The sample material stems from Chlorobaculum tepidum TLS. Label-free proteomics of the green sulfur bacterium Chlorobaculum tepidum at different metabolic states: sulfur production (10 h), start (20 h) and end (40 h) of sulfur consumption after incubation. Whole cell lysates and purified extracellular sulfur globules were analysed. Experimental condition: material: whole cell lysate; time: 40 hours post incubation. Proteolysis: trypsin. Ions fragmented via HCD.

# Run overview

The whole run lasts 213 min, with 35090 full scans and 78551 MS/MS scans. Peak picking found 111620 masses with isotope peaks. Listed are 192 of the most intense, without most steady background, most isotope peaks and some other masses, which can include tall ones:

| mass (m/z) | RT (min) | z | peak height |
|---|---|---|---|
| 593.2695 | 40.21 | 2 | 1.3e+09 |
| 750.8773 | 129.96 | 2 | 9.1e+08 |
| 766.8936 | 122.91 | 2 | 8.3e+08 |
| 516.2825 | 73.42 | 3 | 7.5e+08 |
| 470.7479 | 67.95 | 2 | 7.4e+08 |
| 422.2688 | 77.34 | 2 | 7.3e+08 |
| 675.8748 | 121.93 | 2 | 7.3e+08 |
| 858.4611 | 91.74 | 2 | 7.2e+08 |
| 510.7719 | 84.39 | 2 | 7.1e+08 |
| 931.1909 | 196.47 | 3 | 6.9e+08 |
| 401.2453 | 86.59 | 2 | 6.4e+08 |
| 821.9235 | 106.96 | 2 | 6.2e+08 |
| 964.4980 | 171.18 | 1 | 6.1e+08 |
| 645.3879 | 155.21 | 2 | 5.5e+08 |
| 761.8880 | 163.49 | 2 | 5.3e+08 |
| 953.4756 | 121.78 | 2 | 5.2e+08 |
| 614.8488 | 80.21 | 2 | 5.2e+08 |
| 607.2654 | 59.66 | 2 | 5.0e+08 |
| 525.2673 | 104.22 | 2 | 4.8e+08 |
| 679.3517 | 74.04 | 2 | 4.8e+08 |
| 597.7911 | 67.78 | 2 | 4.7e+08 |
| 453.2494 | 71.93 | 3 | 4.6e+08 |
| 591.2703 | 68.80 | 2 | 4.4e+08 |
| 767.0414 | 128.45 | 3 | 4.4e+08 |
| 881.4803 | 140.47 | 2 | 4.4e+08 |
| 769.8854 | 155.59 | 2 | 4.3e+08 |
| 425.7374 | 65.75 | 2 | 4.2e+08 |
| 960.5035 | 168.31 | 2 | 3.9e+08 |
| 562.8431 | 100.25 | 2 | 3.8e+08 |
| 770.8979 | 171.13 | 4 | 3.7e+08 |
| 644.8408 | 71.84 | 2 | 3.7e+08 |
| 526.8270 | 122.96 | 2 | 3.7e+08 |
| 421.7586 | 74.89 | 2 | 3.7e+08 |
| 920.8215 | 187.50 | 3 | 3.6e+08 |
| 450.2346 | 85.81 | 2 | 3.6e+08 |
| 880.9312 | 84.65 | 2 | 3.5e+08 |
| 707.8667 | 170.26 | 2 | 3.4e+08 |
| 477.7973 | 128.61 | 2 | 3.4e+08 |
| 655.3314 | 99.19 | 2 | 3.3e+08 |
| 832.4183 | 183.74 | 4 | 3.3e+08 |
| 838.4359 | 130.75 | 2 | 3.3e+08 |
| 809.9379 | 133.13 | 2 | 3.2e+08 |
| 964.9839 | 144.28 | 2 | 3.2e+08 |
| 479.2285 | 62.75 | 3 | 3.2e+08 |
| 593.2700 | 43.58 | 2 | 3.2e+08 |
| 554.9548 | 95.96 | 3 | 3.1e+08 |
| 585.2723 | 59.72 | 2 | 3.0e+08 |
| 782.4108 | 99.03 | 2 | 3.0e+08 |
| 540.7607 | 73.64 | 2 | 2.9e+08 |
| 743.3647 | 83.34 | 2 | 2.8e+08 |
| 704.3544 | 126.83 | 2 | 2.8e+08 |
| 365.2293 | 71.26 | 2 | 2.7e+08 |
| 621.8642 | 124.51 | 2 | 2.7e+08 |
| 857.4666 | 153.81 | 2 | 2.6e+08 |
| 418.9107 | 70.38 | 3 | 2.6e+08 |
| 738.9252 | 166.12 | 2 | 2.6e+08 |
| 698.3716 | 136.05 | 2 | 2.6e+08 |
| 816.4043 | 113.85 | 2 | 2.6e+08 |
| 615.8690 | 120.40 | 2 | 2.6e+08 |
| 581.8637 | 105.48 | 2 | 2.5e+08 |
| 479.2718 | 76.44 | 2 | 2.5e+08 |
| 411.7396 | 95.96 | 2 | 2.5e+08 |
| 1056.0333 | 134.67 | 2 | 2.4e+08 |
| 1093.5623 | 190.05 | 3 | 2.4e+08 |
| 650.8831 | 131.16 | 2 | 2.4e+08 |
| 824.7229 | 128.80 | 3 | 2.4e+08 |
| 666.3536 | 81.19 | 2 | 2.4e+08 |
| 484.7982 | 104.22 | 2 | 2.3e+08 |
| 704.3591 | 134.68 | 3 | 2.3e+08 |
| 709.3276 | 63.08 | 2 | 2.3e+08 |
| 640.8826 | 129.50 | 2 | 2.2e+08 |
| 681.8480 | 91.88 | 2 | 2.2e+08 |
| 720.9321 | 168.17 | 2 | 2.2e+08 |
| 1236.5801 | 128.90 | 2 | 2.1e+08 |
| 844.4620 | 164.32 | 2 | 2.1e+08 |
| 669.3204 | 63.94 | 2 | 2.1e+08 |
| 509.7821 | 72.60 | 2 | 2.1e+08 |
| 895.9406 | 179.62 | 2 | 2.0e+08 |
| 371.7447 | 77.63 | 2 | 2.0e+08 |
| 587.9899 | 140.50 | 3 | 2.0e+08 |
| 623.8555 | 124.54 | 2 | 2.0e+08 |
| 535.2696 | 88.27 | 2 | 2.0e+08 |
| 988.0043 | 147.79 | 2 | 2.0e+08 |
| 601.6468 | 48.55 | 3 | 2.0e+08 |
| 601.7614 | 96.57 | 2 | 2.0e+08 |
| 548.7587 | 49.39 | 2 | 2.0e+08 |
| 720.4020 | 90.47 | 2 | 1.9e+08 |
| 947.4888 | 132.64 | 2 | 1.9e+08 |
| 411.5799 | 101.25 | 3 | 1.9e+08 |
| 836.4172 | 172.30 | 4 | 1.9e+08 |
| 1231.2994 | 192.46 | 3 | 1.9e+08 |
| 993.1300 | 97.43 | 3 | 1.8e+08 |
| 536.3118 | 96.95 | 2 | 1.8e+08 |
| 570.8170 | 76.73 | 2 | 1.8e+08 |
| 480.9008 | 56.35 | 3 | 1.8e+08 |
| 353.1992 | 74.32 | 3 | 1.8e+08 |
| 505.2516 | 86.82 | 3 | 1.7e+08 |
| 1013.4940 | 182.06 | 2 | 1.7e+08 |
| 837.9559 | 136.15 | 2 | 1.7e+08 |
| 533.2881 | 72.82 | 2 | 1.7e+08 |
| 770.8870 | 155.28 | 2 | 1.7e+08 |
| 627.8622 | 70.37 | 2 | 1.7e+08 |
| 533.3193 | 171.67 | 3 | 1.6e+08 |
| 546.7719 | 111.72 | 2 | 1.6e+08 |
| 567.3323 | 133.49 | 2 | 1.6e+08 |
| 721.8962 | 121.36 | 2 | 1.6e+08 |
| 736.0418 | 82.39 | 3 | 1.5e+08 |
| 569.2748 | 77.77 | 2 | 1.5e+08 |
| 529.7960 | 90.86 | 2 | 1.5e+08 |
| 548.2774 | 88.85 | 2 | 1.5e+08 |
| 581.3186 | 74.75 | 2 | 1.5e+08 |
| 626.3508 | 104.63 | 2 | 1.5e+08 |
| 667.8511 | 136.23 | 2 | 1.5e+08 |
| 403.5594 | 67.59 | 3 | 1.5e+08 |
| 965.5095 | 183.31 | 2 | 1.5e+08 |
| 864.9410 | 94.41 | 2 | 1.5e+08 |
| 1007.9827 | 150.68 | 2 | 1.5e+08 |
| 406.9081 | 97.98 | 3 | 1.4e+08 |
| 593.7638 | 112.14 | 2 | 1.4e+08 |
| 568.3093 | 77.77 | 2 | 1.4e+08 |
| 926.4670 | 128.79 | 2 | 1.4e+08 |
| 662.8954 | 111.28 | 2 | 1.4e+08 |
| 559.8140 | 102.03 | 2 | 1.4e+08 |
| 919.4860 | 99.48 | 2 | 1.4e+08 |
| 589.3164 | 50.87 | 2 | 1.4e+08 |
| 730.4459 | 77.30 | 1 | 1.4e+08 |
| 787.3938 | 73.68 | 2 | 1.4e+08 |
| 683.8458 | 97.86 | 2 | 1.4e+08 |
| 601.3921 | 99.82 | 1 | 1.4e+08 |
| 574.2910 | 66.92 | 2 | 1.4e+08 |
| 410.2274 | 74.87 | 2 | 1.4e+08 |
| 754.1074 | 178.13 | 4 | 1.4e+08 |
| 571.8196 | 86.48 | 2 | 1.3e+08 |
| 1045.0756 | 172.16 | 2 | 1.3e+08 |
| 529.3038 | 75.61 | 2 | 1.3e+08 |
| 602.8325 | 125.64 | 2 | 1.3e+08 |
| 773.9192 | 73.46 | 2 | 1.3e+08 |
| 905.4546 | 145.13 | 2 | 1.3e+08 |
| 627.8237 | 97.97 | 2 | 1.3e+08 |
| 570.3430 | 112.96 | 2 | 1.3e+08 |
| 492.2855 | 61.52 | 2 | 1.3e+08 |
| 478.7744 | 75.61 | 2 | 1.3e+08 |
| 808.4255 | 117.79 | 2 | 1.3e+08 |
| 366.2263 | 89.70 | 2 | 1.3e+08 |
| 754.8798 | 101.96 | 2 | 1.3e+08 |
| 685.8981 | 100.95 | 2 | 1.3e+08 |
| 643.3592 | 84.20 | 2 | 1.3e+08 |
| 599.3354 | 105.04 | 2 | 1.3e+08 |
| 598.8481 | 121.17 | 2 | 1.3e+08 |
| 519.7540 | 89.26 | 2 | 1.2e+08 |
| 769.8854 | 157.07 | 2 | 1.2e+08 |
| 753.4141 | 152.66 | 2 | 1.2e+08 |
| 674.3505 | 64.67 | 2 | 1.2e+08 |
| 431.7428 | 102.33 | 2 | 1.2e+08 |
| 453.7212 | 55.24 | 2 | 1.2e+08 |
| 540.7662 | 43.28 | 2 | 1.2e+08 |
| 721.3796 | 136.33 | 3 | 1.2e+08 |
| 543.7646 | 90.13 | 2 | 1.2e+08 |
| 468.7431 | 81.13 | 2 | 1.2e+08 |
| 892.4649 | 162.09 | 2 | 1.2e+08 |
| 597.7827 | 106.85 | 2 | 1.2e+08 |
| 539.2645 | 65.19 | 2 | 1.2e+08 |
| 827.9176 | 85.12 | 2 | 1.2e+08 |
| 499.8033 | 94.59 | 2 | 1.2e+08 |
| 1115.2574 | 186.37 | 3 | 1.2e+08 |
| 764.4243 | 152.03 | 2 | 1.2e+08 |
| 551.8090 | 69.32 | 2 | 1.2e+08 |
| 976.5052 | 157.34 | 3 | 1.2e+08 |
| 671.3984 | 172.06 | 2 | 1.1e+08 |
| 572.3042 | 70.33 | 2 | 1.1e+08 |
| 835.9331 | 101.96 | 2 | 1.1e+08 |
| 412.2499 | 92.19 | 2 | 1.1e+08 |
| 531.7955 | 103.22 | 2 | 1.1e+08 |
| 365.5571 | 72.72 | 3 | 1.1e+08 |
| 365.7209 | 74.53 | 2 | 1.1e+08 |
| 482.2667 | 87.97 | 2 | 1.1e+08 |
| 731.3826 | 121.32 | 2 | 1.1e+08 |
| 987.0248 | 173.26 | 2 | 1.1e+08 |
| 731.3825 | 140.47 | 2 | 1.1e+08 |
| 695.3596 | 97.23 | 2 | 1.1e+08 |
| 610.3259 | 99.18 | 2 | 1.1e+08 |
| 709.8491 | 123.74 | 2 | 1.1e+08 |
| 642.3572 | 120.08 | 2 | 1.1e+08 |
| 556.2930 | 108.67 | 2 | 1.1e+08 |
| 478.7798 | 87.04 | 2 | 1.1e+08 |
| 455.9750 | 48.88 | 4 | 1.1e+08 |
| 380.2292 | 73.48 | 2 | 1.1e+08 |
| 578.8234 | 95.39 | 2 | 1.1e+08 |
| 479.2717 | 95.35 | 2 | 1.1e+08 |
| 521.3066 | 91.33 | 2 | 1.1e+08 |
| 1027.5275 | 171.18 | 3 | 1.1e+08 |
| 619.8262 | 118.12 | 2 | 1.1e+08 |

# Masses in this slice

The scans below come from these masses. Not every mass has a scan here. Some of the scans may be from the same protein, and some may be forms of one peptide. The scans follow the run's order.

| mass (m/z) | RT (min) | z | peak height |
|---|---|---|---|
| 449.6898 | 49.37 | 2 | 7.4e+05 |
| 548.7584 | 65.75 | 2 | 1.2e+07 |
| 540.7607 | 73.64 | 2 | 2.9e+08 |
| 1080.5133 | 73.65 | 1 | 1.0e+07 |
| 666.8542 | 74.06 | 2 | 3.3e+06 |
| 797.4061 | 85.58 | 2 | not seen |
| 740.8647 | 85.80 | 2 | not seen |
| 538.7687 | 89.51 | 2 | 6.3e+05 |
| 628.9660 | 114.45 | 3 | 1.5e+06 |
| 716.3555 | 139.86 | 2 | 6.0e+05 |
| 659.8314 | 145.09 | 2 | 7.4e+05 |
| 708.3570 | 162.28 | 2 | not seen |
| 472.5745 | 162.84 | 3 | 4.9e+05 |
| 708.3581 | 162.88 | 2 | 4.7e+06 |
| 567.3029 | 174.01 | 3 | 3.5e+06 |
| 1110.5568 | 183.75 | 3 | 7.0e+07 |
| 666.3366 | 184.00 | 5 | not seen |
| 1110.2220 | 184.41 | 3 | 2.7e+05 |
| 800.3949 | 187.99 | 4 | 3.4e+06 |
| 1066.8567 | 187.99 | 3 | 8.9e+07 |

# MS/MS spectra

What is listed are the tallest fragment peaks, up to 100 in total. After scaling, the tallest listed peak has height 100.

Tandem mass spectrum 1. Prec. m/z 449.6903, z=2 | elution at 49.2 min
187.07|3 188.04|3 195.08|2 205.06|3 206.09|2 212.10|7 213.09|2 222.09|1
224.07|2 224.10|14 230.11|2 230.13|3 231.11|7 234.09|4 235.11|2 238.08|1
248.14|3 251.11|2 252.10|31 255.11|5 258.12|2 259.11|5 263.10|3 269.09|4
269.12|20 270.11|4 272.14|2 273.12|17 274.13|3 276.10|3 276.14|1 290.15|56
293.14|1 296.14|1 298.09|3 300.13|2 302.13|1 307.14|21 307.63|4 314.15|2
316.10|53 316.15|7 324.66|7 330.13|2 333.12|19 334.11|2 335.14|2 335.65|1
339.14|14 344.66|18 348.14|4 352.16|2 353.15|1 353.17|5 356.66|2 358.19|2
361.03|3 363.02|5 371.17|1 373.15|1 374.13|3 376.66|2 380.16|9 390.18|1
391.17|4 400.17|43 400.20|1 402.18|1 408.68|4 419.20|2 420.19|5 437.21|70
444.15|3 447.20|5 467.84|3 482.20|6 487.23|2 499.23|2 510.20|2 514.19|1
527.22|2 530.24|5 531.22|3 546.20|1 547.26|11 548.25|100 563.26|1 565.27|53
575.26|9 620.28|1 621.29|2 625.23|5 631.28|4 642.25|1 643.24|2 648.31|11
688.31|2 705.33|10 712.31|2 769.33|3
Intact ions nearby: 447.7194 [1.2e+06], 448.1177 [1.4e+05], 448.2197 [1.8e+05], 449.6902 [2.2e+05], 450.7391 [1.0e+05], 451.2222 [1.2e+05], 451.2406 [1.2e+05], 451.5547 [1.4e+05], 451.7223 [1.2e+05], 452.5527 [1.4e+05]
Peak labels: 187.07 b2 | 205.06 internal GM(ox) | 235.11 internal FD-CO | 248.14 internal QF-CO | 263.10 internal FD | 270.11 b3-CH4SO | 272.14 y2-H2O | 273.12 y2-NH3 | 274.13 y4-H2O^2 | 276.10 internal M(ox)Q | 276.14 internal QF | 290.15 y2 | 316.10 b3-H2O | 324.66 y5-CH4SO^2 | 333.12 internal GM(ox)Q | 334.11 b3 | 348.14 y5-NH3^2 | 356.66 y5^2 | 376.66 y6-NH3^2 | 419.20 y3-H2O | 420.19 y3-NH3 | 437.21 y3 | 444.15 b4-H2O | 547.26 y4-H2O | 548.25 y4-NH3 | 565.27 y4 | 648.31 y5-CH4SO | 705.33 y6-CH4SO | 712.31 y5 | 769.33 y6
Proposed peptide: EGM(ox)QFDR
P(correct): 99%

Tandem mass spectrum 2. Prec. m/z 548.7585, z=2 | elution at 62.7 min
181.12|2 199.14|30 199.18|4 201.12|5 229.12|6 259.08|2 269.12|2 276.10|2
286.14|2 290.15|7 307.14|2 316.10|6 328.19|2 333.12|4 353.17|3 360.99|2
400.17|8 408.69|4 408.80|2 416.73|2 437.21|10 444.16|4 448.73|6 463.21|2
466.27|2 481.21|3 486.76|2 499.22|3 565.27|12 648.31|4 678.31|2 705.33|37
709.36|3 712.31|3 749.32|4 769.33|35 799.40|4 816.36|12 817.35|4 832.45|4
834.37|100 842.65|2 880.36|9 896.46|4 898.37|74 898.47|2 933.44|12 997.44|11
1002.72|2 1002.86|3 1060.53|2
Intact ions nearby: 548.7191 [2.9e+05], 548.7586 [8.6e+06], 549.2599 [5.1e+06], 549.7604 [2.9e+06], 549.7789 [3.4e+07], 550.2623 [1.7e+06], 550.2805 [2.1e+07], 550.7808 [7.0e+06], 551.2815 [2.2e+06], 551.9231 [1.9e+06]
Against scan 1, the neutral mass is about 198.14 Da heavier. Shared peaks include scan 1's y2, y3, y4, y5 and y6.
Peak labels: 199.14 b2 | 201.12 internal VE-CO | 229.12 internal VE | 276.10 internal M(ox)Q | 286.14 internal VEG | 290.15 y2 | 328.19 b3 | 333.12 internal GM(ox)Q | 437.21 y3 | 499.22 y8^2 | 565.27 y4 | 648.31 y5-CH4SO | 705.33 y6-CH4SO | 712.31 y5 | 769.33 y6 | 834.37 y7-CH4SO | 880.36 y7-H2O | 898.37 y7 | 933.44 y8-CH4SO | 997.44 y8
Proposed peptide: VVEGM(ox)QFDR
P(correct): 99%

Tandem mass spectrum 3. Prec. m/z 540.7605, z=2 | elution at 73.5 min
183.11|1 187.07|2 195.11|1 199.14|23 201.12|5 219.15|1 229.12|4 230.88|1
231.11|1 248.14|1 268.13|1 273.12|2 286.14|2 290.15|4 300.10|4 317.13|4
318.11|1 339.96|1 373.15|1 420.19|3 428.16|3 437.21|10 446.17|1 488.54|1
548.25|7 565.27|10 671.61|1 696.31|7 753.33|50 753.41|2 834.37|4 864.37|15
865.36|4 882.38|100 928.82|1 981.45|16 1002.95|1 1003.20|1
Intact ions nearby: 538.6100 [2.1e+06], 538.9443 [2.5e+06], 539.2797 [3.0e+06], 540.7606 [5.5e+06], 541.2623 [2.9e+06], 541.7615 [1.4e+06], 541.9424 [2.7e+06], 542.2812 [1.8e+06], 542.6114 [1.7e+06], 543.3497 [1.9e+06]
Against scan 2, the neutral mass is about 16.00 Da lighter. Recurring here: scan 2's b2, y2, y3 and y4. Moved by the same mass: scan 2's y5 to 696.31, y6 to 753.33, y7 to 882.38, y8 to 981.45.
Peak labels: 187.07 internal EG | 199.14 b2 | 201.12 internal VE-CO | 229.12 internal VE | 268.13 internal VEG-H2O | 273.12 y2-NH3 | 286.14 internal VEG | 290.15 y2 | 300.10 internal EGM-H2O | 317.13 internal GMQ | 318.11 internal EGM | 420.19 y3-NH3 | 437.21 y3 | 446.17 internal EGMQ | 548.25 y4-NH3 | 565.27 y4 | 696.31 y5 | 753.33 y6 | 864.37 y7-H2O | 865.36 y7-NH3 | 882.38 y7 | 981.45 y8
Proposed peptide: VVEGMQFDR
P(correct): 99%

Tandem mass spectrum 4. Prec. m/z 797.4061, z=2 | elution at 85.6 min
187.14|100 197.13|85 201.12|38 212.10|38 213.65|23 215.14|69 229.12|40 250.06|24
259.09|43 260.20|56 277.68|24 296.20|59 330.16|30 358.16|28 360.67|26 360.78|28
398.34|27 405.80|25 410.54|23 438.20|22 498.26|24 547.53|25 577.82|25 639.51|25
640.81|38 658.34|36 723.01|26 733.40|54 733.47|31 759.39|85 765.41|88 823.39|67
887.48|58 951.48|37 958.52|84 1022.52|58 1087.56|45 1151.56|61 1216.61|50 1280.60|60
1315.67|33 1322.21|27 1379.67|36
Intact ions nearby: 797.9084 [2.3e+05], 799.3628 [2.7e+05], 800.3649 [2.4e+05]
Peak labels: 187.14 a2 | 197.13 b2-H2O | 215.14 b2 | 260.20 y2 | 296.20 b3-H2O | 330.16 internal TVE | 358.16 internal VEE | 640.81 y11^2 | 759.39 y7-CH4SO | 765.41 precursor-CH4SO^2 | 823.39 y7 | 887.48 y8-CH4SO | 951.48 y8 | 958.52 y9-CH4SO | 1022.52 y9 | 1087.56 y10-CH4SO | 1151.56 y10 | 1216.61 y11-CH4SO | 1280.60 y11 | 1315.67 y12-CH4SO | 1379.67 y12
Proposed peptide: ITVEEAKGM(ox)ETELK
P(correct): 99%

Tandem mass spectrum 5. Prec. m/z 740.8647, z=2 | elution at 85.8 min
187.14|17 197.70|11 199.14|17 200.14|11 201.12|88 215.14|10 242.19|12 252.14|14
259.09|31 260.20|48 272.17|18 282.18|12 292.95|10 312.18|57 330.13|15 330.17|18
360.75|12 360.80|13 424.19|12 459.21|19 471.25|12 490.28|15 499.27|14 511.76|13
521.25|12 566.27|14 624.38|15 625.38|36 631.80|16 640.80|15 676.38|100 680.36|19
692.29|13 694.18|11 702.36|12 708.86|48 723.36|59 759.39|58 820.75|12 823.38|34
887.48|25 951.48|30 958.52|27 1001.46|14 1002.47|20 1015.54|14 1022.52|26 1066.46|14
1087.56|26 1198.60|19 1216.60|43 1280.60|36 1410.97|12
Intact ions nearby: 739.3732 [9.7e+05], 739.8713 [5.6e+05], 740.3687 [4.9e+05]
Compared with scan 4, this peptide measures about 113.08 Da lighter. The peaks in common include scan 4's y2, y7, y8, y9, y11 and y11^2.
Peak labels: 201.12 b2 | 242.19 y2-H2O | 260.20 y2 | 330.13 internal EEA | 330.17 b3 | 459.21 b4 | 490.28 y4 | 511.76 y9^2 | 631.80 y11-H2O^2 | 640.80 y11^2 | 702.36 y6-CH4SO | 708.86 precursor-CH4SO^2 | 759.39 y7-CH4SO | 823.38 y7 | 887.48 y8-CH4SO | 951.48 y8 | 958.52 y9-CH4SO | 1022.52 y9 | 1087.56 y10-CH4SO | 1216.60 y11-CH4SO | 1280.60 y11
Proposed peptide: TVEEAKGM(ox)ETELK
P(correct): 99%

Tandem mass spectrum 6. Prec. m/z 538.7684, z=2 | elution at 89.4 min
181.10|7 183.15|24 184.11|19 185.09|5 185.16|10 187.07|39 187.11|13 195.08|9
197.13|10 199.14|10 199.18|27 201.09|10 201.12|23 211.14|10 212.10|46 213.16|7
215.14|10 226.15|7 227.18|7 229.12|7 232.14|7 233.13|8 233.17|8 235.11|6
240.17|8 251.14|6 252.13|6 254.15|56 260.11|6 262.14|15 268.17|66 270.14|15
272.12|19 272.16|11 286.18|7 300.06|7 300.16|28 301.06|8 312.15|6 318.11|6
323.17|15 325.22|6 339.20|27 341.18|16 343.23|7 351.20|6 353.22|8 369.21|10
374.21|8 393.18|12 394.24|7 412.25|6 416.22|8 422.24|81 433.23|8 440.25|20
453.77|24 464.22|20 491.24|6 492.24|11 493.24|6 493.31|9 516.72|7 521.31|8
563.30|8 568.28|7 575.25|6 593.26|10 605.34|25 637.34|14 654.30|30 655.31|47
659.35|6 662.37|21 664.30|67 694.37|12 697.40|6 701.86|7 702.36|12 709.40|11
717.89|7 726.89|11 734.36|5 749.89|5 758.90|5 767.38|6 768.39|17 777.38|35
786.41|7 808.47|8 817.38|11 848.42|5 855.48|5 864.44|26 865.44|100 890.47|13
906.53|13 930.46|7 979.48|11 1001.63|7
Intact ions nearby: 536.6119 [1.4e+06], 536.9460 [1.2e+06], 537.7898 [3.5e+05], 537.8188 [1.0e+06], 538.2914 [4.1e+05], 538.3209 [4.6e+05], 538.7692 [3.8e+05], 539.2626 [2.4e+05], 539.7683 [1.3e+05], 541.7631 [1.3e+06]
Peak labels: 187.07 b2 | 262.14 y2 | 272.16 a3 | 300.16 b3 | 393.18 y3 | 464.22 y4 | 575.25 y5-H2O | 593.26 y5 | 664.30 y6 | 777.38 y7 | 890.47 y8
Proposed peptide: GELIAEAMDK
P(correct): 99%

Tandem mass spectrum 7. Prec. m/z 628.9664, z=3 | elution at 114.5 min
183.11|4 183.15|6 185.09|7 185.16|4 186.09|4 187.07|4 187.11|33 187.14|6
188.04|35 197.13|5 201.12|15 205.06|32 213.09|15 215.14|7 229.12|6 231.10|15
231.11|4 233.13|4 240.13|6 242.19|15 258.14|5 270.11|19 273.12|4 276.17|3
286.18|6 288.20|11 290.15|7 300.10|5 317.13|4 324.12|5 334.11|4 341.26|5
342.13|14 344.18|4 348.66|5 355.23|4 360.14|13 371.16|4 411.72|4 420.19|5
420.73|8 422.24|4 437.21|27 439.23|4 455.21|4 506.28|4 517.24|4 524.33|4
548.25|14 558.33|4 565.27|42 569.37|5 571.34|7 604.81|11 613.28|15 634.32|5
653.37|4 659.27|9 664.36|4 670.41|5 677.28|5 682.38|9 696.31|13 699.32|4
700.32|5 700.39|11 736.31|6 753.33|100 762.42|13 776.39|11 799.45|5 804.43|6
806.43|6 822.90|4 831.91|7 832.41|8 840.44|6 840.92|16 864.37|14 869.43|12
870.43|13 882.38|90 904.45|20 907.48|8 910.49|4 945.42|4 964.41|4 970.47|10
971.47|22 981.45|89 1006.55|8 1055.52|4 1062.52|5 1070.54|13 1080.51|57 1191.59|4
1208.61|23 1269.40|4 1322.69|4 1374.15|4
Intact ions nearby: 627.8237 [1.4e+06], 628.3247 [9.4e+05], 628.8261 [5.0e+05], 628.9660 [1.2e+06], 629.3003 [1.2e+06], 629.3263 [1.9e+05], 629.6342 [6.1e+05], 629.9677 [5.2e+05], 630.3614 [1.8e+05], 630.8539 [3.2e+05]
Compared with scan 2, the neutral mass is about 788.37 Da heavier. Recurring here: that scan's y2, y3 and y4.
Peak labels: 187.07 internal EG | 201.12 internal VE-CO | 205.06 b2 | 213.09 internal ET-H2O | 229.12 internal VE | 231.10 internal ET | 242.19 internal LK | 270.11 b3-CH4SO | 273.12 y2-NH3 | 290.15 y2 | 317.13 internal GMQ | 334.11 b3 | 341.26 internal LKV | 342.13 internal ETE-H2O | 344.18 internal TEL | 348.66 y5^2 | 360.14 internal ETE | 371.16 b4-CH4SO | 420.19 y3-NH3 | 437.21 y3 | 548.25 y4-NH3 | 565.27 y4 | 604.81 y10^2 | 613.28 b6-CH4SO | 659.27 b6-H2O | 677.28 b6 | 696.31 y5 | 736.31 y6-NH3 | 753.33 y6 | 776.39 y13^2 | 831.91 y14-H2O^2 | 832.41 y14-H2O^2 isotope | 840.44 b8-CH4SO | 840.92 y14^2 | 864.37 y7-H2O | 882.38 y7 | 904.45 b8 | 964.41 y8-NH3 | 981.45 y8 | 1080.51 y9 | 1191.59 y10-NH3 | 1208.61 y10
Proposed peptide: GM(ox)ETELKVVEGMQFDR
P(correct): 99%

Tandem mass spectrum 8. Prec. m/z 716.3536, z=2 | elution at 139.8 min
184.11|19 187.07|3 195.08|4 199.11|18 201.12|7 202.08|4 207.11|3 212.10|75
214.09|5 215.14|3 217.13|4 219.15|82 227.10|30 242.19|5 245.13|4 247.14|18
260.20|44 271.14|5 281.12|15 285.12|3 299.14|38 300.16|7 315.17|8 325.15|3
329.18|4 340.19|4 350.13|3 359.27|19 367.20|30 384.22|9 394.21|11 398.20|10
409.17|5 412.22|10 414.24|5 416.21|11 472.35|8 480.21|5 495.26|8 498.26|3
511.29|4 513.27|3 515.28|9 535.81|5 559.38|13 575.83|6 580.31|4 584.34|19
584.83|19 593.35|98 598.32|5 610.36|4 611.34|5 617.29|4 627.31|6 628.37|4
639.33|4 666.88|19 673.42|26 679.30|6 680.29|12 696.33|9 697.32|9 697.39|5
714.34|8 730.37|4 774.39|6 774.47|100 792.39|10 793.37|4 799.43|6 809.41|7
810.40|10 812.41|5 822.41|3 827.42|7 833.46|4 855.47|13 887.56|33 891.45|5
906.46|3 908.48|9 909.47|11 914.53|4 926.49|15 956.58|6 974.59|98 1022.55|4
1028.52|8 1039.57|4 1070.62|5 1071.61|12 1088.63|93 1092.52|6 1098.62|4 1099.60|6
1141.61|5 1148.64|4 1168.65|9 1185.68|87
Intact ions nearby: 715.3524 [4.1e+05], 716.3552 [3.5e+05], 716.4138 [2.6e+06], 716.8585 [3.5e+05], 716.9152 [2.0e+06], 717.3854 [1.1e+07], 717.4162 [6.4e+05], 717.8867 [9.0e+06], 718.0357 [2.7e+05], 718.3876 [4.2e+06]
Peak labels: 199.11 a2 | 227.10 b2 | 340.19 b3 | 409.17 y3 | 416.21 y4-CH4SO | 480.21 y4 | 611.34 a6 | 639.33 b6 | 680.29 y6 | 793.37 y7 | 906.46 y8 | 1028.52 y10-CH4SO | 1092.52 y10 | 1141.61 y11-CH4SO
Proposed peptide: PEIGELIAEAM(ox)DK
P(correct): 35%
Lower-ranked matches: something else [65%]

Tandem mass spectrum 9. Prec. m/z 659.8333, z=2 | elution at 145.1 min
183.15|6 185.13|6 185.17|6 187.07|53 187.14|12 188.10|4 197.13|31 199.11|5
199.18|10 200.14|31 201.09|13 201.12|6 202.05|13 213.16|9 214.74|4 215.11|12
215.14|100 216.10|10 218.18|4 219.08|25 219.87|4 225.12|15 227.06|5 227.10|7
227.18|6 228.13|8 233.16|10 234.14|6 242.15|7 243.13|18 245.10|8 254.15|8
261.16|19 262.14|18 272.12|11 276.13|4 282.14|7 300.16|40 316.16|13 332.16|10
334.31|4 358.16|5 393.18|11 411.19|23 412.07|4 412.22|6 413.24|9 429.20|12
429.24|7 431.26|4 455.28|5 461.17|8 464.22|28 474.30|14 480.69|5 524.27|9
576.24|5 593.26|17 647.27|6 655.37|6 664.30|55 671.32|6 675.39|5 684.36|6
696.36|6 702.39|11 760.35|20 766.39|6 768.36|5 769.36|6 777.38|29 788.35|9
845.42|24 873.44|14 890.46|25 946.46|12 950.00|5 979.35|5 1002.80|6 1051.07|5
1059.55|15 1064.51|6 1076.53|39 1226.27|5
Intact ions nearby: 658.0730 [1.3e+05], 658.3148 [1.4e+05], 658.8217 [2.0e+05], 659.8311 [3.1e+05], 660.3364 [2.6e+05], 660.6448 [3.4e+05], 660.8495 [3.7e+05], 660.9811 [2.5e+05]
Compared with scan 6, the neutral mass is about 242.13 Da heavier. Recurring here: scan 6's y2, y3, y4, y5, y6, y7 and y8. Shifted by that mass: scan 6's b2 to 429.20 (b4 here).
Peak labels: 185.13 internal IA | 187.07 internal GE | 199.18 internal LI-CO | 201.09 internal AE | 215.14 a2 | 225.12 b2-H2O | 227.18 internal LI | 243.13 b2 | 262.14 y2 | 272.12 internal AEA | 282.14 b3-H2O | 300.16 b3 | 393.18 y3 | 411.19 b4-H2O | 413.24 internal IGEL | 429.20 b4 | 464.22 y4 | 524.27 b5-H2O | 576.24 y5-NH3 | 593.26 y5 | 647.27 y6-NH3 | 655.37 b6 | 664.30 y6 | 760.35 y7-NH3 | 777.38 y7 | 873.44 y8-NH3 | 890.46 y8 | 1076.53 y10
Proposed peptide: EIGELIAEAMDK
P(correct): 99%

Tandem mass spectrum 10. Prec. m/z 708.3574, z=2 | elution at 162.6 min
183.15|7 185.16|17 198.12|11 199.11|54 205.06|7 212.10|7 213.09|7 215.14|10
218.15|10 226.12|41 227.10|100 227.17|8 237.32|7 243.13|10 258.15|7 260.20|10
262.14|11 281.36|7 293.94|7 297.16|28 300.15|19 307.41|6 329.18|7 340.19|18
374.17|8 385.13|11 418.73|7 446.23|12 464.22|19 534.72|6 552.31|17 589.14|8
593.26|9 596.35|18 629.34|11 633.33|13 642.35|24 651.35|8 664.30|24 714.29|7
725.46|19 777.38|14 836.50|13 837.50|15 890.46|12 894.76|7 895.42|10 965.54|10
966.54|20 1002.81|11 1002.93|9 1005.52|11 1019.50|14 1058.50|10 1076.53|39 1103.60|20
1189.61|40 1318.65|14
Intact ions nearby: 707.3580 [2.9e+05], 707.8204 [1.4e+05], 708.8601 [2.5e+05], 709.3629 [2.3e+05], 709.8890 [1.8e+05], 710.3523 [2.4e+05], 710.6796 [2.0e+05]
Relative to scan 9, the neutral mass is about 97.05 Da heavier. Shared peaks include that scan's y2, y4, y5, y6, y7, y8 and y10. Moved by the same mass: scan 9's b2 to 340.19 (b3 here).
Peak labels: 199.11 a2 | 215.14 internal EI-CO | 227.10 b2 | 227.17 internal LI | 243.13 internal EI | 262.14 y2 | 300.15 internal EIG | 340.19 b3 | 464.22 y4 | 593.26 y5 | 664.30 y6 | 777.38 y7 | 890.46 y8 | 1005.52 b10-H2O | 1019.50 y9 | 1058.50 y10-H2O | 1076.53 y10 | 1189.61 y11 | 1318.65 y12
Proposed peptide: PEIGELIAEAMDK
P(correct): 99%

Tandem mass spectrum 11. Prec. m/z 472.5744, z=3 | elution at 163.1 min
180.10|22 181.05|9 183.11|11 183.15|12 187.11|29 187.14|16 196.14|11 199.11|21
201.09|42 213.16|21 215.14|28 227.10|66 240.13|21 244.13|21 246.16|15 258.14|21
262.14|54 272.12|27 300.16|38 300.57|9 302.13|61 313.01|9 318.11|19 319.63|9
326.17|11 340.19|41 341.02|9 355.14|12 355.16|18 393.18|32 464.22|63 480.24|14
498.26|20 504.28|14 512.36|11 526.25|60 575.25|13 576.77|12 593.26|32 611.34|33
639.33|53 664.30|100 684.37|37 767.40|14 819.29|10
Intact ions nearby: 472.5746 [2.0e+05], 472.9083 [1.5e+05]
Same neutral mass as scan 10, in a different charge state. Recurring here: scan 10's b2, b3, y2, y4, y5 and y6.
Peak labels: 199.11 a2 | 201.09 internal AE | 227.10 b2 | 244.13 y2-H2O | 262.14 y2 | 272.12 internal AEA | 300.16 internal EIG | 318.11 internal AMD | 340.19 b3 | 393.18 y3 | 464.22 y4 | 498.26 a5 | 526.25 b5 | 575.25 y5-H2O | 593.26 y5 | 611.34 a6 | 639.33 b6 | 664.30 y6
Proposed peptide: PEIGELIAEAMDK
P(correct): 99%

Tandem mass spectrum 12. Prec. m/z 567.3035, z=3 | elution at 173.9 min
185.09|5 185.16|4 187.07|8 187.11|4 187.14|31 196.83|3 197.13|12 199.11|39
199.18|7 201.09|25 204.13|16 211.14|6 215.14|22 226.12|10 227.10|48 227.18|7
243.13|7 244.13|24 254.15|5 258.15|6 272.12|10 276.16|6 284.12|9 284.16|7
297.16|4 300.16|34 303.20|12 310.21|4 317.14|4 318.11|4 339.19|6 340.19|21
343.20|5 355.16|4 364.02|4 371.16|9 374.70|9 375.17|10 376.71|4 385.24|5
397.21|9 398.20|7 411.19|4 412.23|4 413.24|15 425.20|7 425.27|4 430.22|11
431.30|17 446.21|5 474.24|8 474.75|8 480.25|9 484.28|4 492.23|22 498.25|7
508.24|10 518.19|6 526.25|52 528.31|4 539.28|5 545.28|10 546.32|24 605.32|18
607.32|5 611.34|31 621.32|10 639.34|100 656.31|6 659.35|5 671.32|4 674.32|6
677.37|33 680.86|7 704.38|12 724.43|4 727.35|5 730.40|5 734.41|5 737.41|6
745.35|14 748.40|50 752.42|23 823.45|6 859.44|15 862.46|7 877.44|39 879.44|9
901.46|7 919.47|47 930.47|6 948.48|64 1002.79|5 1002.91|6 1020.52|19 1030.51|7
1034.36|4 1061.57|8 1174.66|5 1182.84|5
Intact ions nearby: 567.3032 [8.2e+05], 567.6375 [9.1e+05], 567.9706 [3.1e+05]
Relative to scan 11, the neutral mass is about 284.19 Da heavier. Shared peaks include scan 11's b2, b3, b5 and b6. Shifted by that mass: that scan's y2 to 546.32 (y5 here), y3 to 677.37 (y6 here), y4 to 748.40 (y7 here), y5 to 877.44 (y8 here), y6 to 948.48 (y9 here).
Peak labels: 187.07 internal GE | 187.11 y2-NH3 | 199.11 a2 | 199.18 internal LI-CO | 201.09 internal AE | 204.13 y2 | 215.14 internal EI-CO | 227.10 b2 | 227.18 internal LI | 243.13 internal EI | 244.13 internal DK | 272.12 internal AEA | 300.16 internal EIG | 303.20 y3 | 318.11 internal AMD | 339.19 y6^2 | 340.19 b3 | 343.20 internal DKV | 374.70 y7^2 | 375.17 internal MDK | 397.21 b4 | 413.24 internal IGEL | 430.22 y8-H2O^2 | 431.30 y4 | 446.21 internal AMDK | 474.24 internal MDKV | 474.75 y9^2 | 498.25 a5 | 508.24 b5-H2O | 526.25 b5 | 528.31 y5-H2O | 546.32 y5 | 611.34 a6 | 639.34 b6 | 659.35 y6-H2O | 677.37 y6 | 680.86 y13^2 | 724.43 a7 | 730.40 y7-H2O | 734.41 b7-H2O | 737.41 y14^2 | 748.40 y7 | 752.42 b7 | 823.45 b8 | 859.44 y8-H2O | 877.44 y8 | 930.47 y9-H2O | 948.48 y9 | 1061.57 y10
Proposed peptide: PEIGELIAEAMDKVGK
P(correct): 99%

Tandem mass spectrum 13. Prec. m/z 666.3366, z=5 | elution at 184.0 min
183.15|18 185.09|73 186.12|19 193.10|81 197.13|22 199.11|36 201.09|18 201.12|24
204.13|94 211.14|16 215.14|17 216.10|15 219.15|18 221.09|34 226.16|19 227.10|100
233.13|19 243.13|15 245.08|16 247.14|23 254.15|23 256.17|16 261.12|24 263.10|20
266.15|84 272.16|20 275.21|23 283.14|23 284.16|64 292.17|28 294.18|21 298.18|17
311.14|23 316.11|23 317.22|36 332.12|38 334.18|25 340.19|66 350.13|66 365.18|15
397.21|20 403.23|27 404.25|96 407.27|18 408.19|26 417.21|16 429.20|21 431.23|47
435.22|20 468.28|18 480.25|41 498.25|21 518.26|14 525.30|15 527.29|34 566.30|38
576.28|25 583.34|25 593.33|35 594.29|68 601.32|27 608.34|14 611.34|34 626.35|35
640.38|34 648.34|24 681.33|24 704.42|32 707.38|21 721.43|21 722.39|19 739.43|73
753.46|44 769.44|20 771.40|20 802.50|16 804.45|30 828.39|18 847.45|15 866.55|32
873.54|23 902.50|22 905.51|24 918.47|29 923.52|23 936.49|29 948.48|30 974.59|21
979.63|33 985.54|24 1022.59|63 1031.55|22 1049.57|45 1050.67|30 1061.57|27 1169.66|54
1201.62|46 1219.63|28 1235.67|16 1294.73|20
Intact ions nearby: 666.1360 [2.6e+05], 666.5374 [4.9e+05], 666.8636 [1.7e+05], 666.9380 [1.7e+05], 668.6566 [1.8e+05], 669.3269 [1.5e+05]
Peak labels: 193.10 a2 | 221.09 b2 | 275.21 y2 | 334.18 b3 | 518.26 b5 | 527.29 y4 | 640.38 y5 | 681.33 b6 | 704.42 y12^2 | 753.46 y6 | 804.45 y14^2 | 828.39 b7 | 866.55 y7 | 979.63 y8 | 1050.67 y9 | 1294.73 y11
Proposed peptide: GYLSPYFVTNSETMEAELDEALILIHDKK picked at isotope +1
P(correct): 98%

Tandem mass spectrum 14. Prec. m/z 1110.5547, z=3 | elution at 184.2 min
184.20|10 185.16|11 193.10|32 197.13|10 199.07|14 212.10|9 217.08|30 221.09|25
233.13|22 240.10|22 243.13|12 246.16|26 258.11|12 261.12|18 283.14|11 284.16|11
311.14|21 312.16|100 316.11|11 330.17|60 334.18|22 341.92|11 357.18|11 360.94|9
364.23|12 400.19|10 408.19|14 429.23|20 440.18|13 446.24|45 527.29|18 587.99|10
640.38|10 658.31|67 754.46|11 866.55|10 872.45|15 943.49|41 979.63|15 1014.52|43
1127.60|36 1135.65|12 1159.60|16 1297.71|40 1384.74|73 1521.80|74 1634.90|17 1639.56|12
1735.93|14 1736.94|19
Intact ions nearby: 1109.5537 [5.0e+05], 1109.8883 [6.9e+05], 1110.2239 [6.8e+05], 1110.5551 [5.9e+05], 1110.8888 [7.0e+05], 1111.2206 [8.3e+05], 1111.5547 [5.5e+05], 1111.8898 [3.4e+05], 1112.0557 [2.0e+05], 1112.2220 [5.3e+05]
Peak labels: 193.10 a2 | 221.09 b2 | 334.18 b3 | 527.29 y4 | 640.38 y5 | 866.55 y7 | 979.63 y8 | 1736.94 y15
Proposed peptide: GYLSPYFVTNSETMEAELDEALILIHDKK picked at isotope +3
P(correct): 65%
Lower-ranked matches: GYLSPYFVTN(deam)SETMEAELDEALILIHDKK picked at isotope +2 [25%]
The extra dalton could be deamidation or an isotope peak.

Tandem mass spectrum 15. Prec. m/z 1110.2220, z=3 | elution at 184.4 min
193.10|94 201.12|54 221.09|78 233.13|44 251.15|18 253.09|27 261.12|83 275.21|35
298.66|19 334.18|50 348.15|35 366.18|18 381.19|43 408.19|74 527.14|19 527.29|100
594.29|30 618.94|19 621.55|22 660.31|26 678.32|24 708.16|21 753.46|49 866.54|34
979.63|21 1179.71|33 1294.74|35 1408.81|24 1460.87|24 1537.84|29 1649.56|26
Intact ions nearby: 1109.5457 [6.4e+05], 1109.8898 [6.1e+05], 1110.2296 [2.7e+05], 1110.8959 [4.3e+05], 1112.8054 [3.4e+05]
Peak labels: 193.10 a2 | 201.12 internal LS | 221.09 b2 | 233.13 internal PY-CO | 251.15 internal IH | 253.09 internal HD | 261.12 internal PY | 275.21 y2 | 334.18 b3 | 348.15 internal SPY | 366.18 internal IHD | 381.19 internal HDK | 408.19 internal PYF | 527.29 y4 | 753.46 y6 | 866.54 y7 | 979.63 y8 | 1179.71 y10 | 1294.74 y11
Proposed peptide: GYLSPYFVTNSETMEAELDEALILIHDKK picked at isotope +2
P(correct): 85%
Lower-ranked matches: something else [15%]

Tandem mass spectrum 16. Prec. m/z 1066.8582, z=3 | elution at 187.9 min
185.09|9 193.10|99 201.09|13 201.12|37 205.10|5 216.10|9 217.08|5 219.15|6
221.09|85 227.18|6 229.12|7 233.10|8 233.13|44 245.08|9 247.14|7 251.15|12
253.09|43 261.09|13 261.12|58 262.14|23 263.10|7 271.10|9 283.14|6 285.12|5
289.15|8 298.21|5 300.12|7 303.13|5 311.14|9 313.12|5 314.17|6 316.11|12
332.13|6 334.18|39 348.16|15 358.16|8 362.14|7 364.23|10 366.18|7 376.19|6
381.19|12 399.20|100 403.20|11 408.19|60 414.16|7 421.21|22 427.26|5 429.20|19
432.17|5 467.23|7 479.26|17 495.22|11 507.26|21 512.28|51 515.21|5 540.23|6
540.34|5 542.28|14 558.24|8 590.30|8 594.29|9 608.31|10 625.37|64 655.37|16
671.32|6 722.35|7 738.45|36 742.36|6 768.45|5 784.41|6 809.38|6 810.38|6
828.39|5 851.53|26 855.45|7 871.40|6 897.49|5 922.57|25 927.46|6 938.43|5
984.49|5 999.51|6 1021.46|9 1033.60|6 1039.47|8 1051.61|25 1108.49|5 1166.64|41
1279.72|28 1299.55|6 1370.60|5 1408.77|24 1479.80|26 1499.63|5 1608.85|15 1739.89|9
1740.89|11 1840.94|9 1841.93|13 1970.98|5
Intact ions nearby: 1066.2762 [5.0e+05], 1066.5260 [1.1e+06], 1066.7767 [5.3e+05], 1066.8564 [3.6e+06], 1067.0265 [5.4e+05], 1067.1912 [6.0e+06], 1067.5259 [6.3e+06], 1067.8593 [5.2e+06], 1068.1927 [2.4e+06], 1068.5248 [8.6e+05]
Peak labels: 185.09 internal SP | 193.10 a2 | 201.09 internal EA | 201.12 internal LS | 205.10 internal TM-CO | 216.10 internal TN | 217.08 internal SE | 219.15 internal FV-CO | 221.09 b2 | 227.18 internal LI | 229.12 internal LD | 233.10 internal TM | 233.13 internal PY-CO | 245.08 internal DE | 247.14 internal FV | 251.15 internal IH | 253.09 internal HD | 261.09 internal ME | 261.12 internal PY | 262.14 y2 | 283.14 internal YF-CO | 285.12 internal TNS-H2O | 298.21 internal ALI | 303.13 internal TNS | 311.14 internal YF | 314.17 internal AEL | 316.11 internal DEA | 332.13 internal MEA | 334.18 b3 | 348.16 internal SPY | 358.16 internal ELD | 362.14 internal ETM | 364.23 internal LIH | 366.18 internal IHD | 381.19 y3-H2O | 399.20 y3 | 403.20 b4-H2O | 408.19 internal PYF | 421.21 b4 | 427.26 internal EALI | 429.20 internal AELD | 432.17 internal TNSE | 479.26 internal LIHD | 495.22 internal SPYF | 507.26 internal PYFV | 512.28 y4 | 608.31 internal PYFVT | 625.37 y5 | 722.35 internal PYFVTN | 738.45 y6 | 810.38 b7-H2O | 828.39 b7 | 851.53 y7 | 922.57 y8 | 927.46 b8 | 1033.60 y9-H2O | 1051.61 y9 | 1166.64 y10 | 1279.72 y11 | 1408.77 y12 | 1479.80 y13 | 1608.85 y14 | 1739.89 y15 | 1740.89 y15 isotope | 1840.94 y16 | 1841.93 y16 isotope
Proposed peptide: GYLSPYFVTNSETMEAELDEALILIHDK
P(correct): 99%

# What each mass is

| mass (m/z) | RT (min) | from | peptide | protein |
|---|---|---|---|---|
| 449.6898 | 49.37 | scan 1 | EGM(ox)QFDR | groEL |
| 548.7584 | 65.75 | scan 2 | VVEGM(ox)QFDR | groEL |
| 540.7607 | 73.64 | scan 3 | VVEGMQFDR | groEL |
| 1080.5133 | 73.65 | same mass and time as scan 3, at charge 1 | VVEGMQFDR | groEL |
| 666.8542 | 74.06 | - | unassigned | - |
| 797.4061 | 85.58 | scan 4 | ITVEEAKGM(ox)ETELK | groEL |
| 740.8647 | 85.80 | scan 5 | TVEEAKGM(ox)ETELK | groEL |
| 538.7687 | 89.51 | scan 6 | GELIAEAMDK | groEL |
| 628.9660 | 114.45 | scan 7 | GM(ox)ETELKVVEGMQFDR | groEL |
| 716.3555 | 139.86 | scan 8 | PEIGELIAEAM(ox)DK (only a guess) | groEL, if the peptide is right |
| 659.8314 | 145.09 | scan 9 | EIGELIAEAMDK | groEL |
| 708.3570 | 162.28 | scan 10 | PEIGELIAEAMDK | groEL |
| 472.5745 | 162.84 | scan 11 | PEIGELIAEAMDK | groEL |
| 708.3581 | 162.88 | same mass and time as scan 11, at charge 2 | PEIGELIAEAMDK | groEL |
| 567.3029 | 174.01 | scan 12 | PEIGELIAEAMDKVGK | groEL |
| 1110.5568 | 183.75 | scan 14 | GYLSPYFVTNSETMEAELDEALILIHDKK picked at isotope +3 (uncertain) | groEL |
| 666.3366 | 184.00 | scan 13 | GYLSPYFVTNSETMEAELDEALILIHDKK picked at isotope +1 | groEL |
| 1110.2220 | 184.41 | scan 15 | GYLSPYFVTNSETMEAELDEALILIHDKK picked at isotope +2 | groEL |
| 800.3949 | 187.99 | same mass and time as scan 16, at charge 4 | GYLSPYFVTNSETMEAELDEALILIHDK | groEL |
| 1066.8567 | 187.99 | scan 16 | GYLSPYFVTNSETMEAELDEALILIHDK | groEL |

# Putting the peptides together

- Scans 1, 2, 3, 4, 5, 6, 7, 9, 10, 11, 12, 13, 14, 15 and 16: 11 peptides of Chaperonin GroEL (groEL, Q8KF02). These scans cover residues 156-171 and 175-226 of its 545 residues. Scan 8 may belong here too.